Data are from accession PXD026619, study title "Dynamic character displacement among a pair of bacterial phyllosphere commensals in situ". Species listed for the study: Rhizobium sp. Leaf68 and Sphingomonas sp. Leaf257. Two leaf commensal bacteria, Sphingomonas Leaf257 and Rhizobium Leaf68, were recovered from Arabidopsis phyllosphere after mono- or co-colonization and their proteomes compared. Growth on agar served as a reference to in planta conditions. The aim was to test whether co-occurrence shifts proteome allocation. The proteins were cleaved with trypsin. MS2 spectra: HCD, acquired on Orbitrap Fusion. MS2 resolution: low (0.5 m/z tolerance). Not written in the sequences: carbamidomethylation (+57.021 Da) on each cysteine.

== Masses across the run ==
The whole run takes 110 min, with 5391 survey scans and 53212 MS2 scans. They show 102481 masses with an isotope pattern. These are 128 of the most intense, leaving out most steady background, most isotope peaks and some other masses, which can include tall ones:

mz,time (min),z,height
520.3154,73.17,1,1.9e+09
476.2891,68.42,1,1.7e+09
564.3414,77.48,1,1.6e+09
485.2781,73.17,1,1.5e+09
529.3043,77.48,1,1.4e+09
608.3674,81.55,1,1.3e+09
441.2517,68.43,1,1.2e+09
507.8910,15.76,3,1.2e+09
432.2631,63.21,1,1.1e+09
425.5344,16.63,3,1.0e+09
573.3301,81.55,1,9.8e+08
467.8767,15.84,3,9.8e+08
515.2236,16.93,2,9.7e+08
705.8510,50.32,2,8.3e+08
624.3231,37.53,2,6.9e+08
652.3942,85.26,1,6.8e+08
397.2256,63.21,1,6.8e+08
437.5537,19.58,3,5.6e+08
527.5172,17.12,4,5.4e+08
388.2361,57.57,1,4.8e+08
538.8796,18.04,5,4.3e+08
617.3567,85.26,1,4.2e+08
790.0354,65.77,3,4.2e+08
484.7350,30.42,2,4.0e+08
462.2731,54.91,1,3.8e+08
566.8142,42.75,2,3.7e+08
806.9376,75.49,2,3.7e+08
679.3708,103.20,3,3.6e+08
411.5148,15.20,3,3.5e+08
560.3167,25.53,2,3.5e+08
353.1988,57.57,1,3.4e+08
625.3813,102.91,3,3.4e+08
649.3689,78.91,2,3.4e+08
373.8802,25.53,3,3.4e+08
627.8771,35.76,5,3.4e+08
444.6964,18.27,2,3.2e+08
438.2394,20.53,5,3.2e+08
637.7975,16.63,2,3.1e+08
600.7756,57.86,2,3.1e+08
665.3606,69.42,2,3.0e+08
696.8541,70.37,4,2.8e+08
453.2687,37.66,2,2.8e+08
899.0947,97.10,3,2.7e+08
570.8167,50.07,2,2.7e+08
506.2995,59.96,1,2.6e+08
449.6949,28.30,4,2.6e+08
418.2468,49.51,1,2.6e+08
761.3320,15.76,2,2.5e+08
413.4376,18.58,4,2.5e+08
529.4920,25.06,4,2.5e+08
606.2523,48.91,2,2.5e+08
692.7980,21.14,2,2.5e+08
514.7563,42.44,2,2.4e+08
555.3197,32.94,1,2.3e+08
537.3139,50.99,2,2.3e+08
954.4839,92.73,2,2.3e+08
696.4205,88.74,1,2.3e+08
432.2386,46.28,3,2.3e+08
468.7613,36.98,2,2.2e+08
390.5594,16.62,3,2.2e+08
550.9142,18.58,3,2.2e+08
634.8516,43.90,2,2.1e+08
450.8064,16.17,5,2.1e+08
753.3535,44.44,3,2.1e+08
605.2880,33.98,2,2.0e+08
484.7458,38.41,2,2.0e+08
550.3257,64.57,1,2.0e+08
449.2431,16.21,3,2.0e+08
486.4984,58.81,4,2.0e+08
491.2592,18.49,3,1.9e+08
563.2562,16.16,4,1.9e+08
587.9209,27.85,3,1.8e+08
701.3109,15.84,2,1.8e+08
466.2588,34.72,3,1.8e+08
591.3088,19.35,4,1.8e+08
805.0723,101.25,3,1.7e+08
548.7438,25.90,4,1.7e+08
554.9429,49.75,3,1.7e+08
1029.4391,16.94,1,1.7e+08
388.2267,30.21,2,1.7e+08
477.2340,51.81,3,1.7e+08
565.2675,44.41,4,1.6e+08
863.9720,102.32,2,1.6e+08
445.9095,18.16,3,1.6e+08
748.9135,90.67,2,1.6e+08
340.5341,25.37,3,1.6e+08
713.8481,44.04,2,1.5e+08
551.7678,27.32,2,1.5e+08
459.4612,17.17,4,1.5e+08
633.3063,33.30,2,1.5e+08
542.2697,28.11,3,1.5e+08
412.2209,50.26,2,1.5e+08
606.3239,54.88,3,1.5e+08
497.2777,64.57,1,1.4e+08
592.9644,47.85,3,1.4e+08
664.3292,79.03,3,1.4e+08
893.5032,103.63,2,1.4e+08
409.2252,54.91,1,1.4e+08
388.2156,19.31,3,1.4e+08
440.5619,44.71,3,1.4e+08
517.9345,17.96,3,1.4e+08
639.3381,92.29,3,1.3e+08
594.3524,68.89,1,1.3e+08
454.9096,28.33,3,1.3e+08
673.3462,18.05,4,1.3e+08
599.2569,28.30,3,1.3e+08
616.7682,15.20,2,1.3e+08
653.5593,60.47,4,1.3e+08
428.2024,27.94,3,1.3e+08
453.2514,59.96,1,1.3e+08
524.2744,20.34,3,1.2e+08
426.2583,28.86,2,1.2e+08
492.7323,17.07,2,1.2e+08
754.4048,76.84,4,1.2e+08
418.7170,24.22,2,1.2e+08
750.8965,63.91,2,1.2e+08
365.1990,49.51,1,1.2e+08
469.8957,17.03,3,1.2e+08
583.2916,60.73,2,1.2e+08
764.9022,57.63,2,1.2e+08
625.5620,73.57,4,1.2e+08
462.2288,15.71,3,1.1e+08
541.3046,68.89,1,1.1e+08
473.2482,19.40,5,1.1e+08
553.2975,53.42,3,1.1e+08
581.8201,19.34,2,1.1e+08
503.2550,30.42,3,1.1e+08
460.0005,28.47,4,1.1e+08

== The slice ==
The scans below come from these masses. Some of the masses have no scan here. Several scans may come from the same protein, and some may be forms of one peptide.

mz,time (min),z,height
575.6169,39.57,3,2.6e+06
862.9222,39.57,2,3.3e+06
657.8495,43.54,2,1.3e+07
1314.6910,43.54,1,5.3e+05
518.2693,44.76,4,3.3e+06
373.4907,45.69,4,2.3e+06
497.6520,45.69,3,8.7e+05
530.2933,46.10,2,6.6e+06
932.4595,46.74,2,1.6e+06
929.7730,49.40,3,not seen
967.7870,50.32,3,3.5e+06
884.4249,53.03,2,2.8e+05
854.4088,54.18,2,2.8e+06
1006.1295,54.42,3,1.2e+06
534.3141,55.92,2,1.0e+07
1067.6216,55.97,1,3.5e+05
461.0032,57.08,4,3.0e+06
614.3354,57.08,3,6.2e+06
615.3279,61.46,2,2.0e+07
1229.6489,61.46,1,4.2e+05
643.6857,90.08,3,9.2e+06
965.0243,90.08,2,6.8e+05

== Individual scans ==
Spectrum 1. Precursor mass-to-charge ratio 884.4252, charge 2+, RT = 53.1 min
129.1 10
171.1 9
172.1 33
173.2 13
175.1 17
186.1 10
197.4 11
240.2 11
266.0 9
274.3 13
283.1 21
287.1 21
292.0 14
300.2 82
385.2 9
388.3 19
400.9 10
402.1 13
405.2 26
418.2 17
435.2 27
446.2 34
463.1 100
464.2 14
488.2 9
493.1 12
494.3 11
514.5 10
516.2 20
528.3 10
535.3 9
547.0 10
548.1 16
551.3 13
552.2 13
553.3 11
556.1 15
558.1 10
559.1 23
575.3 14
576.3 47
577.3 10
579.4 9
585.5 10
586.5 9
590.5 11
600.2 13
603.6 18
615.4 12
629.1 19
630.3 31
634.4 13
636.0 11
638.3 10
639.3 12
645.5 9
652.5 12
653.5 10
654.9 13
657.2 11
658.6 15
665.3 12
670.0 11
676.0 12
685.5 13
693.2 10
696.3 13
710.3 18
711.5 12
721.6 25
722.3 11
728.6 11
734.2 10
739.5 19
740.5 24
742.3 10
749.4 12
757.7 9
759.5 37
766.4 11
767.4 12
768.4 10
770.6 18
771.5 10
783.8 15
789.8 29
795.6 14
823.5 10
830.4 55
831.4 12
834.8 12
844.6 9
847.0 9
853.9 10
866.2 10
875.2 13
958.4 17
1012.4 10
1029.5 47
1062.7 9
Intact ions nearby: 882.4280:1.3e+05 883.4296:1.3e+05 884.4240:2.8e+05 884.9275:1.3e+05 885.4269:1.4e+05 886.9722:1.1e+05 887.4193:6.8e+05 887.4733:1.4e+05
Candidates, best first:
1. (+43.01)-QQYLYAQAENQNVR (prob. 90%)
From: Protein GrpE (grpE, A0ABU5LU01, Sphingomonas sanguinis)
Explained peaks: 172.1 = b1, 175.1 = y1, 274.3 = y2, 283.1 = b2-NH3, 300.2 = b2, 388.3 = y3, 435.2 = a3, 446.2 = b3-NH3, 463.1 = b3, 464.2 = b3 M+1, 516.2 = y4, 576.3 = b4, 577.3 = b4 M+1, 630.3 = y5, 739.5 = b5, 759.5 = y6, 830.4 = y7, 831.4 = y7 M+1, 958.4 = y8, 1029.5 = y9

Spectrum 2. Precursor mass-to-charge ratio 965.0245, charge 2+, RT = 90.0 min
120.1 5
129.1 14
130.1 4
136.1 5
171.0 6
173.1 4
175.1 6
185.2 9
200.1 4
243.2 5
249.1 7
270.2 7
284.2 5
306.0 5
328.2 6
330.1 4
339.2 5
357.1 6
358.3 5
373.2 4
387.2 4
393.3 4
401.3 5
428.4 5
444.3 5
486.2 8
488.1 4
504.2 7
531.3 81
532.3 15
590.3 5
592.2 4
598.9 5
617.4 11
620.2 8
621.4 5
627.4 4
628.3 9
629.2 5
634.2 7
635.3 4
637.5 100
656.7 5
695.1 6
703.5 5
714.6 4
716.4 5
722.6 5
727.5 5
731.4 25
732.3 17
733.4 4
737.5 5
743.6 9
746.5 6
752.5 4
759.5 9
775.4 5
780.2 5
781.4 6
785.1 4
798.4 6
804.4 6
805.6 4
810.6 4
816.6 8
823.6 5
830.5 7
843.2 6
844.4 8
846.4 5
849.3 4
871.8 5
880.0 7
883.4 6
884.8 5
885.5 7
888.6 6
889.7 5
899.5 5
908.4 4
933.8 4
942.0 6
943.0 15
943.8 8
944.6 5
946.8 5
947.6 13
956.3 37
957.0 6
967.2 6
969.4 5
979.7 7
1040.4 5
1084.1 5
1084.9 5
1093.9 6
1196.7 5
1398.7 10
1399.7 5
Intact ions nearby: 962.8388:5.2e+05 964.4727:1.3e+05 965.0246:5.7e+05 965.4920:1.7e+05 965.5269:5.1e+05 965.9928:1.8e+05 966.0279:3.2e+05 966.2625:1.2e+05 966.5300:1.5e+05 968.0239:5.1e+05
Candidates, best first:
1. GLVTGLDATGRELDSVLGR (prob. 99%)
From: Protein GrpE (grpE, A0ABU5LU01, Sphingomonas sanguinis)
Explained peaks: 171.0 = b2, 175.1 = y1, 270.2 = b3, 328.2 = y3-NH3, 428.4 = b5, 444.3 = y4, 531.3 = y5, 532.3 = y5 M+1, 628.3 = a7 or y6-H2O, 637.5 = y12++, 727.5 = b8, 743.6 = b15++, 759.5 = y7, 885.5 = b10, 888.6 = y8, 889.7 = y8 M+1, 956.3 = p-H2O++, 1398.7 = b14, 1399.7 = b14 M+1

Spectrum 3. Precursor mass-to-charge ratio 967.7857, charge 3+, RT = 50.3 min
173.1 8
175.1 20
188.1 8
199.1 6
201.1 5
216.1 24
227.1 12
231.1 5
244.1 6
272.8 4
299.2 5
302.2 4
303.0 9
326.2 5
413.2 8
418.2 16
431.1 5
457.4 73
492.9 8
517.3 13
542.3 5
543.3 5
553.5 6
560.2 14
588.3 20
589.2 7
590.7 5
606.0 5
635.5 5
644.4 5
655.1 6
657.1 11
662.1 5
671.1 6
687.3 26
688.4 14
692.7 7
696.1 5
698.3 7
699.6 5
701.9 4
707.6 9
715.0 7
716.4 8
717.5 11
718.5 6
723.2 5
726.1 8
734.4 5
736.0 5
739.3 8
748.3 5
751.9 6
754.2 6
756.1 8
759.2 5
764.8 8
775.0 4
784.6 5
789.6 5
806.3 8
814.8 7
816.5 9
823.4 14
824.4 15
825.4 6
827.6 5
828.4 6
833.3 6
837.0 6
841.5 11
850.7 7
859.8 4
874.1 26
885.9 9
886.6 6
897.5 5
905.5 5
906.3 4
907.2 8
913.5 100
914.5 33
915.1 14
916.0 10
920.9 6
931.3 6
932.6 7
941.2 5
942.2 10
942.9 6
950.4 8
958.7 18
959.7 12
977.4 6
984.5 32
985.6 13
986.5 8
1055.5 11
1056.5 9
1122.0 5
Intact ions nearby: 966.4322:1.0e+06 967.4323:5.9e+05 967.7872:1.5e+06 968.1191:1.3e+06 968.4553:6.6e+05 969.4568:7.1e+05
Candidates, best first:
1. NTTNETQNDLREETAEAAPEVAVQDR (prob. 99%)
From: Protein GrpE (grpE, A0ABU5LU01, Sphingomonas sanguinis)
Explained peaks: 175.1 = y1, 188.1 = a2, 199.1 = b2-NH3, 216.1 = b2, 413.2 = b4-H2O, 418.2 = y3, 457.4 = y8++, 492.9 = y9++, 517.3 = y4, 560.2 = b5, 588.3 = y5, 589.2 = y5 M+1, 687.3 = y6, 688.4 = y6 M+1, 816.5 = y7, 885.9 = y16++, 913.5 = y8, 914.5 = y8 M+1, 915.1 = b16-H2O++, 950.4 = b17-H2O++, 984.5 = y9, 985.6 = y9 M+1, 1055.5 = y10, 1056.5 = y10 M+1

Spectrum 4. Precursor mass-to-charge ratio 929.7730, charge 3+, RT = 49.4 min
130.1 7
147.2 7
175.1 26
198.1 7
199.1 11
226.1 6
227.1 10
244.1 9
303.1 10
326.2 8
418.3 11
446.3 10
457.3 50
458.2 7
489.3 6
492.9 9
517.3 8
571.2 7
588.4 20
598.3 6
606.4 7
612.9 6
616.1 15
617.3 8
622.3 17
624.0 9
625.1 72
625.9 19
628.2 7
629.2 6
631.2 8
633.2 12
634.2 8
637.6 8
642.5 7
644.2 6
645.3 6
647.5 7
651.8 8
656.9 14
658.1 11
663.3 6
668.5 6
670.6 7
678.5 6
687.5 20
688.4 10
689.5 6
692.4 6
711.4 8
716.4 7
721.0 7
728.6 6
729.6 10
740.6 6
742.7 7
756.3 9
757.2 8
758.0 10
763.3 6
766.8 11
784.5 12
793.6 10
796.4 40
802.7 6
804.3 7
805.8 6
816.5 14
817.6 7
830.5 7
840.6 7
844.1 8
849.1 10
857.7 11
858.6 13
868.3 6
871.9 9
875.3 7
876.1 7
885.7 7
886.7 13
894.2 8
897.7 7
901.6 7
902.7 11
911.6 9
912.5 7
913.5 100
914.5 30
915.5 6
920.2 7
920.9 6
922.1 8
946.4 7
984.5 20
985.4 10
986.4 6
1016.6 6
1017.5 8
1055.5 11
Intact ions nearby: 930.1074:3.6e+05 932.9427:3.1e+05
Relative to scan 3, this peptide measures about 114.04 Da lighter. Shared peaks include scan 3's y5, y6, y7, y8, y8++, y9, y9++ and y10. Shifted by that mass: that scan's b5 to 446.3 (b4 here).
Candidates, best first:
1. TTNETQNDLREETAEAAPEVAVQDR (prob. 99%)
From: Protein GrpE (grpE, A0ABU5LU01, Sphingomonas sanguinis)
Explained peaks: 175.1 = y1, 418.3 = y3, 446.3 = b4, 457.3 = y8++, 492.9 = y9++, 517.3 = y4, 588.4 = y5, 651.8 = b11++, 687.5 = y6, 688.4 = y6 M+1, 716.4 = b12++, 758.0 = b13-H2O++, 766.8 = b13++, 793.6 = b14-H2O++, 816.5 = y7, 817.6 = y7 M+1, 902.7 = b16++, 913.5 = y8, 914.5 = y8 M+1, 984.5 = y9, 985.4 = y9 M+1, 1017.5 = b9, 1055.5 = y10

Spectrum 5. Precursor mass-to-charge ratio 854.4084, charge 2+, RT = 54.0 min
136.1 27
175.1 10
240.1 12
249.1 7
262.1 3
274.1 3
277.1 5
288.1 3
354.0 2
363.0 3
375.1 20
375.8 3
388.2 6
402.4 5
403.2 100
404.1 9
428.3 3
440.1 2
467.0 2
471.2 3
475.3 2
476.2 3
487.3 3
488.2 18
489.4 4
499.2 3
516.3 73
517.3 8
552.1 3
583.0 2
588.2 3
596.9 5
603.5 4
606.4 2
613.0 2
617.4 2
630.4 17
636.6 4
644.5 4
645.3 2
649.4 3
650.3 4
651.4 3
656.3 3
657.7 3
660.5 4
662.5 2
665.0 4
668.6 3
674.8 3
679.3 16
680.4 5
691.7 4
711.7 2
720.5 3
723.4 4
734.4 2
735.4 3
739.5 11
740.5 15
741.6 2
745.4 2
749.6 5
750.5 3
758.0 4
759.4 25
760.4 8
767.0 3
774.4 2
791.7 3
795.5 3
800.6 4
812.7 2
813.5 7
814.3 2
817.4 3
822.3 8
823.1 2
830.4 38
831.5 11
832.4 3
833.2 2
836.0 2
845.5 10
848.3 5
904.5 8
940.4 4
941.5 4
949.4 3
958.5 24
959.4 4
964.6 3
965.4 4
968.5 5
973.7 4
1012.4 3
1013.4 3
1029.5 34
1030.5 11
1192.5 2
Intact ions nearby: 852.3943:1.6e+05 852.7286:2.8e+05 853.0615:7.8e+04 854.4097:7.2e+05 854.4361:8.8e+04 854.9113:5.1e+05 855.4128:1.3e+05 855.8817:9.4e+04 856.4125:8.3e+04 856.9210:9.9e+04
Compared with scan 1, this peptide measures about 60.03 Da lighter. The peaks in common include scan 1's y2, y3, y4, y5, y6, y7, y8 and y9. Moved by the same mass: scan 1's b2 to 240.1, b3 to 403.2, b5 to 679.3.
Candidates, best first:
1. (-17.03)-QQYLYAQAENQNVR (prob. 99%)
From: Protein GrpE (grpE, A0ABU5LU01, Sphingomonas sanguinis)
Explained peaks: 136.1 = imm Y, 175.1 = y1, 240.1 = b2, 274.1 = y2, 375.1 = a3, 388.2 = y3, 403.2 = b3, 404.1 = b3 M+1, 488.2 = a4, 516.3 = y4, 517.3 = y4 M+1, 630.4 = y5, 679.3 = b5, 680.4 = b5 M+1, 759.4 = y6, 760.4 = y6 M+1, 830.4 = y7, 831.5 = y7 M+1, 845.5 = p-H2O++, 940.4 = y8-H2O, 949.4 = b8, 958.5 = y8, 959.4 = y8 M+1, 1029.5 = y9, 1030.5 = y9 M+1

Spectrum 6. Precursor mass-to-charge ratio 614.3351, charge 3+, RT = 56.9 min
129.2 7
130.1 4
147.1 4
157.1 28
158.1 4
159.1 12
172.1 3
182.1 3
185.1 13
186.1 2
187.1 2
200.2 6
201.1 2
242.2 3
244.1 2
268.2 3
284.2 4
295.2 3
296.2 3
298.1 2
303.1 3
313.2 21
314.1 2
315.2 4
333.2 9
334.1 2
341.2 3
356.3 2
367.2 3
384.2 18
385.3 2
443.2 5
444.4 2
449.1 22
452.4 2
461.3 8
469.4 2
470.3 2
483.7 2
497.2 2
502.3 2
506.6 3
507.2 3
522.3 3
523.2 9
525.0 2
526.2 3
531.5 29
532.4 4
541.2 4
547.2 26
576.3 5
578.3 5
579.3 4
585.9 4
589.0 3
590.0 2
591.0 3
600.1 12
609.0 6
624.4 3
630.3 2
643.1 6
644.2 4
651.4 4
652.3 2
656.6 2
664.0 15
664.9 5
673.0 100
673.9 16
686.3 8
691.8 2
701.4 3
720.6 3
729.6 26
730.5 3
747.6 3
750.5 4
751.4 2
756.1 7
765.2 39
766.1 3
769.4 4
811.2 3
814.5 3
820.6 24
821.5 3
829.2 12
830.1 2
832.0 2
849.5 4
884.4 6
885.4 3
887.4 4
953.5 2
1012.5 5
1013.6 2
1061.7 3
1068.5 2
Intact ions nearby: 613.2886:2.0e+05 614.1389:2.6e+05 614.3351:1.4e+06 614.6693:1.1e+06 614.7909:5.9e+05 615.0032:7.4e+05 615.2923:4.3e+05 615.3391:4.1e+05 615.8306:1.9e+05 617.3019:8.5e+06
Candidates, best first:
1. ALQAIPADLRTDDKWK (prob. 99%)
From: Protein GrpE (grpE, A0ABU5LU01, Sphingomonas sanguinis)
Explained peaks: 147.1 = y1, 157.1 = a2, 159.1 = imm W, 185.1 = b2, 295.2 = b3-H2O, 313.2 = b3, 315.2 = y2-H2O, 333.2 = y2, 367.2 = b4-NH3, 384.2 = b4, 385.3 = b4 M+1, 449.1 = y11+++, 461.3 = y3, 531.5 = y8++, 664.0 = y11-H2O++, 673.0 = y11++, 729.6 = y12++, 765.2 = y13++, 829.2 = y14++

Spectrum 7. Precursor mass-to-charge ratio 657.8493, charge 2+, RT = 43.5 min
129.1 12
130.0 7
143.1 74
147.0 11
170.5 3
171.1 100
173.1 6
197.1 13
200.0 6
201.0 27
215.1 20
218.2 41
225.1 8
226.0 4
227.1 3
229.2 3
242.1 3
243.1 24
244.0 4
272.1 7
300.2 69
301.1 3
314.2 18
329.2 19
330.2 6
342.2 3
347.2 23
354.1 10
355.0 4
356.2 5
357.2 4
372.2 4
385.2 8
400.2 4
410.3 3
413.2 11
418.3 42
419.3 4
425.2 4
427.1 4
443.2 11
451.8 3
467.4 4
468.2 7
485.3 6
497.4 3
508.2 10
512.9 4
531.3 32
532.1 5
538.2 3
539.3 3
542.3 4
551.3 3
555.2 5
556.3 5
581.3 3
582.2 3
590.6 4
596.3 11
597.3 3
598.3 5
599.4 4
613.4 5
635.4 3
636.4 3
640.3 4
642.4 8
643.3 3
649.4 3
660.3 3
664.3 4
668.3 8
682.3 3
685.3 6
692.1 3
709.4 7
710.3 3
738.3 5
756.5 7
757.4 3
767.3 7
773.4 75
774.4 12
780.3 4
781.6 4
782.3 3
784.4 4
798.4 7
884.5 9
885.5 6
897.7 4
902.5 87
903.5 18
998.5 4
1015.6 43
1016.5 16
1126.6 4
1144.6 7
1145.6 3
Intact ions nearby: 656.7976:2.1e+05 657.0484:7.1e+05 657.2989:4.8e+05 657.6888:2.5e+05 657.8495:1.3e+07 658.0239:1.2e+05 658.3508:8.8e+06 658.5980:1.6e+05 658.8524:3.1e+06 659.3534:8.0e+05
Candidates, best first:
1. VAELENQLAEAK (prob. 99%)
From: Protein GrpE (grpE, A0ABU5LU01, Sphingomonas sanguinis)
Explained peaks: 129.1 = y1-H2O, 143.1 = a2, 147.0 = y1, 171.1 = b2, 201.0 = y2-NH3, 218.2 = y2, 272.1 = a3, 300.2 = b3, 329.2 = y3-H2O, 347.2 = y3, 385.2 = a4, 400.2 = y4-H2O, 413.2 = b4, 418.3 = y4, 419.3 = y4 M+1, 508.2 = y9++, 531.3 = y5, 532.1 = y5 M+1, 542.3 = b5, 642.4 = y6-NH3, 643.3 = y6-NH3 M+1, 767.3 = b7-NH3, 773.4 = y7, 774.4 = y7 M+1, 784.4 = b7, 884.5 = y8-H2O, 902.5 = y8, 903.5 = y8 M+1, 998.5 = y9-NH3, 1015.6 = y9, 1016.5 = y9 M+1, 1126.6 = y10-H2O, 1144.6 = y10, 1145.6 = y10 M+1

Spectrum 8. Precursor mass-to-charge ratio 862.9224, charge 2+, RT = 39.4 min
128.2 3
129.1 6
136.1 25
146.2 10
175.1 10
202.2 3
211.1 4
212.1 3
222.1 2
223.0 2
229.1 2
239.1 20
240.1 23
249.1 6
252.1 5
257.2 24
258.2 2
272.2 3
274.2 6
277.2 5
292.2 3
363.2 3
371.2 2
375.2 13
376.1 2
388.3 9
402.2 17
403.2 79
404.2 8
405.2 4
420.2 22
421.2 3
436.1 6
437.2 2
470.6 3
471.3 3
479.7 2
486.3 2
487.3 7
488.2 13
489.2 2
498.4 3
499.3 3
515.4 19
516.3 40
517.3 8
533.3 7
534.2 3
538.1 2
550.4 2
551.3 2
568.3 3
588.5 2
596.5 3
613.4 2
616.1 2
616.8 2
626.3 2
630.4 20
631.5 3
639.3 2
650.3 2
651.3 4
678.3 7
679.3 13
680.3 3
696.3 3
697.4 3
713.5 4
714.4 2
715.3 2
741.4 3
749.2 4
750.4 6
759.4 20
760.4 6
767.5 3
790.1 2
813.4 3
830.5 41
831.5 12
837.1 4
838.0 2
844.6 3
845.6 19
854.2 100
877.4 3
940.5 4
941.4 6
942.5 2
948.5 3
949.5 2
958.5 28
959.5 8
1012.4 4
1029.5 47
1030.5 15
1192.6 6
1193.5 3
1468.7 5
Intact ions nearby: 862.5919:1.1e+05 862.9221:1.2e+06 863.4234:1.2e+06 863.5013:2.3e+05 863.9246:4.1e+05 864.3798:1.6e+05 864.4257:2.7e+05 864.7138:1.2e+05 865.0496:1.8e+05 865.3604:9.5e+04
Against scan 5, this peptide measures about 17.03 Da heavier. The peaks in common include that scan's y2, y3, y4, y5, y6, y7, y8 and y9. Moved by the same mass: scan 5's b2 to 257.2, b3 to 420.2, b5 to 696.3.
Candidates, best first:
1. QQYLYAQAENQNVR (prob. 99%)
From: Protein GrpE (grpE, A0ABU5LU01, Sphingomonas sanguinis)
Explained peaks: 136.1 = imm Y, 175.1 = y1, 229.1 = a2, 239.1 = b2-H2O, 240.1 = b2-NH3, 257.2 = b2, 274.2 = y2, 371.2 = y3-NH3, 388.3 = y3, 402.2 = b3-H2O, 403.2 = b3-NH3, 404.2 = b3-NH3 M+1, 420.2 = b3, 421.2 = b3 M+1, 515.4 = y9++ or b4-H2O, 516.3 = y4, 517.3 = y4 M+1, 533.3 = b4, 534.2 = b4 M+1, 613.4 = y5-NH3, 630.4 = y5, 631.5 = y5 M+1, 678.3 = b5-H2O, 679.3 = b5-NH3, 680.3 = b5-NH3 M+1, 696.3 = b5, 741.4 = y6-H2O, 750.4 = b6-NH3, 759.4 = y6, 760.4 = y6 M+1, 767.5 = b6, 813.4 = y7-NH3, 830.5 = y7, 831.5 = y7 M+1, 854.2 = p-H2O++, 877.4 = b7-H2O, 940.5 = y8-H2O, 948.5 = b8-H2O, 958.5 = y8, 959.5 = y8 M+1, 1029.5 = y9, 1030.5 = y9 M+1, 1468.7 = y12

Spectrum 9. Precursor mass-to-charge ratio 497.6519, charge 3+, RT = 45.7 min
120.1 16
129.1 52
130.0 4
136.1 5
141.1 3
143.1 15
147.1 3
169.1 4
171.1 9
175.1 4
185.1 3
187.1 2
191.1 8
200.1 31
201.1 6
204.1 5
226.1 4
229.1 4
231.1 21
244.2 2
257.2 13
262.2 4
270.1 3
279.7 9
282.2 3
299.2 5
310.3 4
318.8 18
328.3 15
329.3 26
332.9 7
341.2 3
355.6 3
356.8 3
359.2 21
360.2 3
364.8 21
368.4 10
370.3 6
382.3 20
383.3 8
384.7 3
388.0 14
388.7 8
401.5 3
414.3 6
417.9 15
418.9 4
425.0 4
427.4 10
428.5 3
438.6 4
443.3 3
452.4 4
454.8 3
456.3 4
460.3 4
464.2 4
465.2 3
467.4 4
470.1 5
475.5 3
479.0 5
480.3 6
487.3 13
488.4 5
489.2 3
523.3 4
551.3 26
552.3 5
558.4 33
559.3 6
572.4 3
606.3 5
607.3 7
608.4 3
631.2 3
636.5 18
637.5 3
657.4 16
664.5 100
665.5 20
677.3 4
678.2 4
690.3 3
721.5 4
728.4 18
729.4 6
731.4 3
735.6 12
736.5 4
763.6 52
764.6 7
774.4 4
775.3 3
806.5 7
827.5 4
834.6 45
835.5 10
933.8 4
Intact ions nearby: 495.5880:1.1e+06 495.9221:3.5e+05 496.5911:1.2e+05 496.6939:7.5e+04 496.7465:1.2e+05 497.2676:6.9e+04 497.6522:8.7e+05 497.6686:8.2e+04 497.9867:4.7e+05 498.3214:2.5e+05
Candidates, best first:
1. LLRPALVAVAKKPD (prob. 99%)
From: Protein GrpE (grpE, A0ABU5LU01, Sphingomonas sanguinis)
Explained peaks: 231.1 = y2, 279.7 = y5++, 329.3 = y6++, 359.2 = y3, 360.2 = y3 M+1, 364.8 = y7++, 382.3 = b7++, 417.9 = b8++, 480.3 = b4, 487.3 = y4, 488.4 = y4 M+1, 551.3 = b5, 552.3 = b5 M+1, 558.4 = y5, 559.3 = y5 M+1, 636.5 = a6, 657.4 = y6, 664.5 = b6, 665.5 = b6 M+1, 728.4 = y7, 729.4 = y7 M+1, 763.6 = b7, 764.6 = b7 M+1, 827.5 = y8, 834.6 = b8, 835.5 = b8 M+1

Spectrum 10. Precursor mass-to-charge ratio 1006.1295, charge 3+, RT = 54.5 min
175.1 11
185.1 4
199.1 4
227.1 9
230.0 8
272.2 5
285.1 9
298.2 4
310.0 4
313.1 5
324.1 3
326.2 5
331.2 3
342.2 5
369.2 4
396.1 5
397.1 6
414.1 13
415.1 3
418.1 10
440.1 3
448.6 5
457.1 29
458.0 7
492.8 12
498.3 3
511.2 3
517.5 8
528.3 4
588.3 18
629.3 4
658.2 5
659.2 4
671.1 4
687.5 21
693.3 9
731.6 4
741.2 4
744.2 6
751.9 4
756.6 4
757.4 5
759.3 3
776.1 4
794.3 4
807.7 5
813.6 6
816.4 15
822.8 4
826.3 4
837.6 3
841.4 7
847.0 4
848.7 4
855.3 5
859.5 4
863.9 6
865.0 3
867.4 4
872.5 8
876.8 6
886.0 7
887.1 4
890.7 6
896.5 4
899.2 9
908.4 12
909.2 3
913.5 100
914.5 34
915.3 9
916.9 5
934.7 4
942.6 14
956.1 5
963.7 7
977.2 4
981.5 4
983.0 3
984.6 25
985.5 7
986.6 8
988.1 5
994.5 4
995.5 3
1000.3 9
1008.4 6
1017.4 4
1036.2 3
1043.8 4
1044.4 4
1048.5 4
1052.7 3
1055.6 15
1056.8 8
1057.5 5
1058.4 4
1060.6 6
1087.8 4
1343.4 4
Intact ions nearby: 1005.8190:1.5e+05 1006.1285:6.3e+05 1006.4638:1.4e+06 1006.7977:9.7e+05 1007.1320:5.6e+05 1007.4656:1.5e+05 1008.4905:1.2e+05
Compared with scan 3, the neutral mass is about 115.03 Da heavier. Shared peaks include scan 3's y6, y7, y8, y8++, y9, y9++, y10 and y16++. Moved by the same mass: scan 3's b2 to 331.2 (b3 here).
Candidates, best first:
1. DNTTNETQNDLREETAEAAPEVAVQDR (prob. 99%)
From: Protein GrpE (grpE, A0ABU5LU01, Sphingomonas sanguinis)
Explained peaks: 175.1 = y1, 230.0 = b2, 272.2 = y2-H2O, 313.1 = b3-H2O, 331.2 = b3, 414.1 = b4-H2O, 418.1 = y3, 457.1 = y8++, 492.8 = y9++, 588.3 = y5, 658.2 = b6-NH3, 687.5 = y6, 759.3 = b7-NH3, 816.4 = y7, 872.5 = b15-H2O++, 886.0 = y16++, 908.4 = b16-NH3++ or b16-H2O++, 913.5 = y8, 914.5 = y8 M+1, 916.9 = b16++, 942.6 = y17++, 981.5 = b17++, 984.6 = y9, 985.5 = y9 M+1, 1055.6 = y10, 1056.8 = y10 M+1

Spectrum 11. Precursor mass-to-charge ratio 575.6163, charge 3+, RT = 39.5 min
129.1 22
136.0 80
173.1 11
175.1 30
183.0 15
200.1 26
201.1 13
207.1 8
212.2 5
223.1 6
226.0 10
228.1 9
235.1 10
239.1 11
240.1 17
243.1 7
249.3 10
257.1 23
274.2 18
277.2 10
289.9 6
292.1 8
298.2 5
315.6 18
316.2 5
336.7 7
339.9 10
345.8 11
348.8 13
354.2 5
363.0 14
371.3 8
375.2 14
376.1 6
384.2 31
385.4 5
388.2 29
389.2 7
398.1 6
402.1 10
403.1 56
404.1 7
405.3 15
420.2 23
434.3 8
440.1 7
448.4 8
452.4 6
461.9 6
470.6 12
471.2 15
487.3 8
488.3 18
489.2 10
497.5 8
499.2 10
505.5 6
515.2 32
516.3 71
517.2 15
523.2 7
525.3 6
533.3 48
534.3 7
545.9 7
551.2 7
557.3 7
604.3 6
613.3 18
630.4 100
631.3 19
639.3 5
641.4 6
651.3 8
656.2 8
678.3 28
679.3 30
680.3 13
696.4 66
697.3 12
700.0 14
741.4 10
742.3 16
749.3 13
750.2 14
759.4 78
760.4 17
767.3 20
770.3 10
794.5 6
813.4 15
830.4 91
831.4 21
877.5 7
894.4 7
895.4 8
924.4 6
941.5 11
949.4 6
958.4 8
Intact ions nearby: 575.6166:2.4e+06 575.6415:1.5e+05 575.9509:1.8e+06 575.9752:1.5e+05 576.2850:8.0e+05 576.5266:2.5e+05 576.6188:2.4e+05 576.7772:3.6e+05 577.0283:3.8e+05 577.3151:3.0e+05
Same neutral mass as scan 8, at another charge and at about the same time. The peaks in common include that scan's y1, y2, y3, y4, y5, y6, y7 and y8.
Candidates, best first:
1. QQYLYAQAENQNVR (prob. 99%)
From: Protein GrpE (grpE, A0ABU5LU01, Sphingomonas sanguinis)
Explained peaks: 136.0 = imm Y, 175.1 = y1, 239.1 = b2-H2O, 240.1 = b2-NH3, 257.1 = b2, 274.2 = y2, 384.2 = b6++, 388.2 = y3, 389.2 = y3 M+1, 402.1 = b3-H2O, 403.1 = b3-NH3, 404.1 = b3-NH3 M+1, 420.2 = b3, 448.4 = b7++, 499.2 = y4-NH3, 515.2 = y9++, 516.3 = y4, 517.2 = y4 M+1, 533.3 = b4, 534.3 = b4 M+1, 613.3 = y5-NH3, 630.4 = y5, 631.3 = y5 M+1, 678.3 = b5-H2O, 679.3 = b5-NH3, 680.3 = b5-NH3 M+1, 696.4 = b5, 697.3 = b5 M+1, 742.3 = y6-NH3, 749.3 = b6-H2O, 759.4 = y6, 760.4 = y6 M+1, 767.3 = b6, 813.4 = y7-NH3, 830.4 = y7, 831.4 = y7 M+1, 877.5 = b7-H2O, 895.4 = b7, 941.5 = y8-NH3, 958.4 = y8

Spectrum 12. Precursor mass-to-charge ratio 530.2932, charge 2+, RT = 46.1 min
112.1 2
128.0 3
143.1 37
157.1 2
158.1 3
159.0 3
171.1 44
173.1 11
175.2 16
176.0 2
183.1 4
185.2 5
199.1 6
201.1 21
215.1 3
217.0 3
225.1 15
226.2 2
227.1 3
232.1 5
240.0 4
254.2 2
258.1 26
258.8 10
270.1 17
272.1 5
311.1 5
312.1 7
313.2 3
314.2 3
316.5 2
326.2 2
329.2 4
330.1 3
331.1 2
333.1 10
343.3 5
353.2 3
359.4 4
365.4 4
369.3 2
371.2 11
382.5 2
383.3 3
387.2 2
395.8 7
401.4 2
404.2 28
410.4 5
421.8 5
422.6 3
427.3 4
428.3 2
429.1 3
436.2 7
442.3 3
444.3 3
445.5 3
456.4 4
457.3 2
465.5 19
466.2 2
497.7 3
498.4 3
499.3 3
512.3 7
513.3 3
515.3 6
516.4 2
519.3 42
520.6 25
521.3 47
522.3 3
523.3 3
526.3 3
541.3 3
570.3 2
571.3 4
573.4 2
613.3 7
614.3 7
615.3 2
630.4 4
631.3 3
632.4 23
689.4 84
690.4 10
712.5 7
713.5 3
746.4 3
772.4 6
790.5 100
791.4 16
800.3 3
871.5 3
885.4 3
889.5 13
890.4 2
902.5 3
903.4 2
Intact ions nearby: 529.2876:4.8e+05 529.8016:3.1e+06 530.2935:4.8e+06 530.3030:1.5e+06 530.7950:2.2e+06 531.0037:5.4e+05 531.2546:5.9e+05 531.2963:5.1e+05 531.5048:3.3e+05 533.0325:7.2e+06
Against scan 2, the neutral mass is about 869.46 Da lighter. The peaks in common include scan 2's b2, b3, b10 and y1.
Candidates, best first:
1. GLVTGLDATGR (prob. 99%)
From: Protein GrpE (grpE, A0ABU5LU01, Sphingomonas sanguinis)
Explained peaks: 143.1 = a2, 157.1 = y1-H2O, 158.1 = y1-NH3, 171.1 = b2, 175.2 = y1, 215.1 = y2-NH3, 232.1 = y2, 270.1 = b3, 333.1 = y3, 343.3 = a4, 353.2 = b4-H2O, 371.2 = b4, 404.2 = y4, 410.4 = b5-H2O, 519.3 = y5, 521.3 = p-H2O++, 541.3 = b6, 614.3 = y6-H2O, 632.4 = y6, 689.4 = y7, 690.4 = y7 M+1, 772.4 = y8-H2O, 790.5 = y8, 791.4 = y8 M+1, 871.5 = y9-H2O, 885.4 = b10, 889.5 = y9, 890.4 = y9 M+1

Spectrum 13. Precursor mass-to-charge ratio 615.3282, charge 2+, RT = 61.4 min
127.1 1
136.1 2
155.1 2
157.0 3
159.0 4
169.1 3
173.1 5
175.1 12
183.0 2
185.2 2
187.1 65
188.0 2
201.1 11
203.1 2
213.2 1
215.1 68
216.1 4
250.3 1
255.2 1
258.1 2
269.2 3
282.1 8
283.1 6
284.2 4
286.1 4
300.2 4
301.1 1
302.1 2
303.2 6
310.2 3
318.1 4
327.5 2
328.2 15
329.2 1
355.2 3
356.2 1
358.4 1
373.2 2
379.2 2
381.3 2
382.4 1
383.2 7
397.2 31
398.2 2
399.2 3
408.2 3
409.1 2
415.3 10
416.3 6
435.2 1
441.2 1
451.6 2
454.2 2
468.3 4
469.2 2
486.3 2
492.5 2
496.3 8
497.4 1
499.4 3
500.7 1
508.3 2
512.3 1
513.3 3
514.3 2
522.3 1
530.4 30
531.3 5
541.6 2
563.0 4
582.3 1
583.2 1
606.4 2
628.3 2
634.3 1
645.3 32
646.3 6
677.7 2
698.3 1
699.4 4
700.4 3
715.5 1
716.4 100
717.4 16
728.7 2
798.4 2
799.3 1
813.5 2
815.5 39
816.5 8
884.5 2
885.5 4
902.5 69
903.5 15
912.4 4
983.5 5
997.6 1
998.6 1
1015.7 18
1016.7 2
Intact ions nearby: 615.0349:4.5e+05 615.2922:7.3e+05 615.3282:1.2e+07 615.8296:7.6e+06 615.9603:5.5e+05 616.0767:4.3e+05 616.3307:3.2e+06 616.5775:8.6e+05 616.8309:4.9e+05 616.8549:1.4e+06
Candidates, best first:
1. DVLSVADNLQR (prob. 99%)
From: Protein GrpE (grpE, A0ABU5LU01, Sphingomonas sanguinis)
Explained peaks: 157.0 = y1-H2O, 175.1 = y1, 187.1 = a2, 215.1 = b2, 300.2 = a3, 303.2 = y2, 310.2 = b3-H2O, 328.2 = b3, 397.2 = b4-H2O, 398.2 = b4-H2O M+1, 408.2 = y7++, 415.3 = b4, 416.3 = y3, 496.3 = b5-H2O, 497.4 = b5-H2O M+1, 508.3 = y9++, 513.3 = y4-NH3, 530.4 = y4, 531.3 = y4 M+1, 628.3 = y5-NH3, 645.3 = y5, 646.3 = y5 M+1, 699.4 = y6-NH3, 700.4 = b7, 716.4 = y6, 717.4 = y6 M+1, 815.5 = y7, 816.5 = y7 M+1, 884.5 = y8-H2O, 885.5 = y8-NH3, 902.5 = y8, 903.5 = y8 M+1, 1015.7 = y9, 1016.7 = y9 M+1

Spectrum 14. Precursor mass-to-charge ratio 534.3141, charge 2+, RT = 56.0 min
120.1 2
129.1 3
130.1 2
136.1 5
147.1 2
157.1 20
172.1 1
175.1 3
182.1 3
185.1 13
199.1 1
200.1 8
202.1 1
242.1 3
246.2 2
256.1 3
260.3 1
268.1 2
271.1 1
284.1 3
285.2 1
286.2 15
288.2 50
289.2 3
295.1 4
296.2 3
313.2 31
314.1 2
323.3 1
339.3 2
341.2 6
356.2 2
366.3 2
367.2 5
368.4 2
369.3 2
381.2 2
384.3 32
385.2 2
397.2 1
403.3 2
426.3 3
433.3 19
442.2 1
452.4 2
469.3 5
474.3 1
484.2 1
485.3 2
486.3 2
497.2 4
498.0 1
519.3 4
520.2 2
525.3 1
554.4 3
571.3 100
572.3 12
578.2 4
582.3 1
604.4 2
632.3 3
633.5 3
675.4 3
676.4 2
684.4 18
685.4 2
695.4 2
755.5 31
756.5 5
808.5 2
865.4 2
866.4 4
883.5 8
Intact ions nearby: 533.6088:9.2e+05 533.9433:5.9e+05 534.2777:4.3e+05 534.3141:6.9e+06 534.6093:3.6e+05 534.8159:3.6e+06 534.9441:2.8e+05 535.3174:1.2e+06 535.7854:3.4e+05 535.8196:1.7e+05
Against scan 6, the neutral mass is about 773.37 Da lighter. Shared peaks include that scan's b2, b3 and b4. Moved by the same mass, divided by the ion's charge: scan 6's y11++ to 286.2 (y5++ here).
Candidates, best first:
1. ALQAIPADLR (prob. 99%)
From: Protein GrpE (grpE, A0ABU5LU01, Sphingomonas sanguinis)
Explained peaks: 157.1 = a2 or y1-H2O, 175.1 = y1, 185.1 = b2, 286.2 = y5++, 288.2 = y2, 295.1 = b3-H2O, 313.2 = b3, 356.2 = a4, 367.2 = b4-NH3, 384.3 = b4, 433.3 = y8-H2O++, 469.3 = a5, 497.2 = b5, 554.4 = y5-NH3, 571.3 = y5, 572.3 = y5 M+1, 684.4 = y6, 685.4 = y6 M+1, 755.5 = y7, 756.5 = y7 M+1, 866.4 = y8-NH3, 883.5 = y8

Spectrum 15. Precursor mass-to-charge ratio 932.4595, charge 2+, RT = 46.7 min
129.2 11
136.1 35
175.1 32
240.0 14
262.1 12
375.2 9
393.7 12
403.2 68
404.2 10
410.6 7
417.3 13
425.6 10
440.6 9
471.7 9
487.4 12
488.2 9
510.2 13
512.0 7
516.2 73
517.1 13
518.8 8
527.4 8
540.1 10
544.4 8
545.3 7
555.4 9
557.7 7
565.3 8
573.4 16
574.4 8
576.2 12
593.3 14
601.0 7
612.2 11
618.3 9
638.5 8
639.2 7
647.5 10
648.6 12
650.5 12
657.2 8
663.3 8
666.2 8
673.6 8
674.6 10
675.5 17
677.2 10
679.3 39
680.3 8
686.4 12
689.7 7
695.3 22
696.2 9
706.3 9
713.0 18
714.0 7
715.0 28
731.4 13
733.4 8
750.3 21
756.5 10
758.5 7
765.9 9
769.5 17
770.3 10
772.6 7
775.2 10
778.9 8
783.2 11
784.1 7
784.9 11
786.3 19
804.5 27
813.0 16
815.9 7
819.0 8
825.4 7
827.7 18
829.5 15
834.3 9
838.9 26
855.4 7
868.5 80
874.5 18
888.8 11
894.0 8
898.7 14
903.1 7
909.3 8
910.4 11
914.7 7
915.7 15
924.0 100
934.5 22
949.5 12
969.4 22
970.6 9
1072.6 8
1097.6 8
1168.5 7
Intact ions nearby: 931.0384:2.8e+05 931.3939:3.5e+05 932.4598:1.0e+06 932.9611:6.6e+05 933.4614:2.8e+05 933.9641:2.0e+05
Compared with scan 5, the neutral mass is about 156.10 Da heavier. Shared peaks include that scan's b2, b3, b5, b8 and y1. Moved by the same mass: that scan's y3 to 544.4 (y4 here), y5 to 786.3 (y6 here).
Candidates, best first:
1. (-17.03)-QQYLYAQAENQNVRR (prob. 95%)
From: Protein GrpE (grpE, A0ABU5LU01, Sphingomonas sanguinis)
Explained peaks: 136.1 = imm Y, 175.1 = y1, 240.0 = b2, 375.2 = a3, 403.2 = b3, 404.2 = b3 M+1, 516.2 = b4, 517.1 = b4 M+1, 544.4 = y4, 557.7 = y9++, 593.3 = y10++, 679.3 = b5, 680.3 = b5 M+1, 731.4 = y12++, 750.3 = b6, 786.3 = y6, 813.0 = y13++, 949.5 = b8, 969.4 = y8-NH3, 970.6 = y8-NH3 M+1, 1097.6 = y9-NH3, 1168.5 = y10-NH3

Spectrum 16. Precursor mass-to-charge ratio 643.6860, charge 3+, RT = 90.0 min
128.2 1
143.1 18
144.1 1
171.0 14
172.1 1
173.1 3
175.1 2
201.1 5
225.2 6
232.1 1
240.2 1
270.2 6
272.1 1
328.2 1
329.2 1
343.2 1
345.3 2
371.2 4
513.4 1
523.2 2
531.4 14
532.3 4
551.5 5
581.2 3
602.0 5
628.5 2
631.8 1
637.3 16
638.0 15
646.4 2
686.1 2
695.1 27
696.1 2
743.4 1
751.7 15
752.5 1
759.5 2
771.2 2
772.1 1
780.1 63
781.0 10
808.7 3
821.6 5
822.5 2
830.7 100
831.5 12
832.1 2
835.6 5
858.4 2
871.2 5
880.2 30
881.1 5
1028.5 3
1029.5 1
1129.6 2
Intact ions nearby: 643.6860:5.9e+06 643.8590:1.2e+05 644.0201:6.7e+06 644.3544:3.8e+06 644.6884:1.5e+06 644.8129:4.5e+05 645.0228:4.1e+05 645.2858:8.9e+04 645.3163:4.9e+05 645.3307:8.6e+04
Same neutral mass as scan 2, in a different charge state and at about the same time. Shared peaks include scan 2's b2, b3, y5 and y12++.
Candidates, best first:
1. GLVTGLDATGRELDSVLGR (prob. 99%)
From: Protein GrpE (grpE, A0ABU5LU01, Sphingomonas sanguinis)
Explained peaks: 143.1 = a2, 171.0 = b2, 173.1 = y3++, 270.2 = b3, 371.2 = b4, 531.4 = y5, 532.3 = y5 M+1, 551.5 = y10++, 602.0 = y11++, 637.3 = y12++, 646.4 = y6, 695.1 = y13++, 751.7 = y14++, 780.1 = y15++, 821.6 = y16-H2O++, 830.7 = y16++, 871.2 = y17-H2O++, 880.2 = y17++

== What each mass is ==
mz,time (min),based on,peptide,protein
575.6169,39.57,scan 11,QQYLYAQAENQNVR,grpE
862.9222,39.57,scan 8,QQYLYAQAENQNVR,grpE
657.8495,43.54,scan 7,VAELENQLAEAK,grpE
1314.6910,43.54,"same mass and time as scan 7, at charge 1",VAELENQLAEAK,grpE
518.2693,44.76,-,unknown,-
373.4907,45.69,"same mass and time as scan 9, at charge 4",LLRPALVAVAKKPD,grpE
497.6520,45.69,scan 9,LLRPALVAVAKKPD,grpE
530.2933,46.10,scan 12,GLVTGLDATGR,grpE
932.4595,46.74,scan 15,(-17.03)-QQYLYAQAENQNVRR,grpE
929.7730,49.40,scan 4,TTNETQNDLREETAEAAPEVAVQDR,grpE
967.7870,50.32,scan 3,NTTNETQNDLREETAEAAPEVAVQDR,grpE
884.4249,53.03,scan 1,(+43.01)-QQYLYAQAENQNVR,grpE
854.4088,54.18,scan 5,(-17.03)-QQYLYAQAENQNVR,grpE
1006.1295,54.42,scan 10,DNTTNETQNDLREETAEAAPEVAVQDR,grpE
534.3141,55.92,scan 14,ALQAIPADLR,grpE
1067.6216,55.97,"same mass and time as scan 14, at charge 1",ALQAIPADLR,grpE
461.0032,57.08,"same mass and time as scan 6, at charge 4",ALQAIPADLRTDDKWK,grpE
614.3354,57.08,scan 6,ALQAIPADLRTDDKWK,grpE
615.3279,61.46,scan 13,DVLSVADNLQR,grpE
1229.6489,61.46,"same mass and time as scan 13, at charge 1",DVLSVADNLQR,grpE
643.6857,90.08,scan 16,GLVTGLDATGRELDSVLGR,grpE
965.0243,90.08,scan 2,GLVTGLDATGRELDSVLGR,grpE

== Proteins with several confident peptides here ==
- Scans 1, 2, 3, 4, 5, 6, 7, 8, 9, 10, 11, 12, 13, 14, 15 and 16: 12 peptides of Protein GrpE (grpE, A0ABU5LU01, Sphingomonas sanguinis). These scans cover residues 3-56, 76-121 and 168-181 of its 181 residues.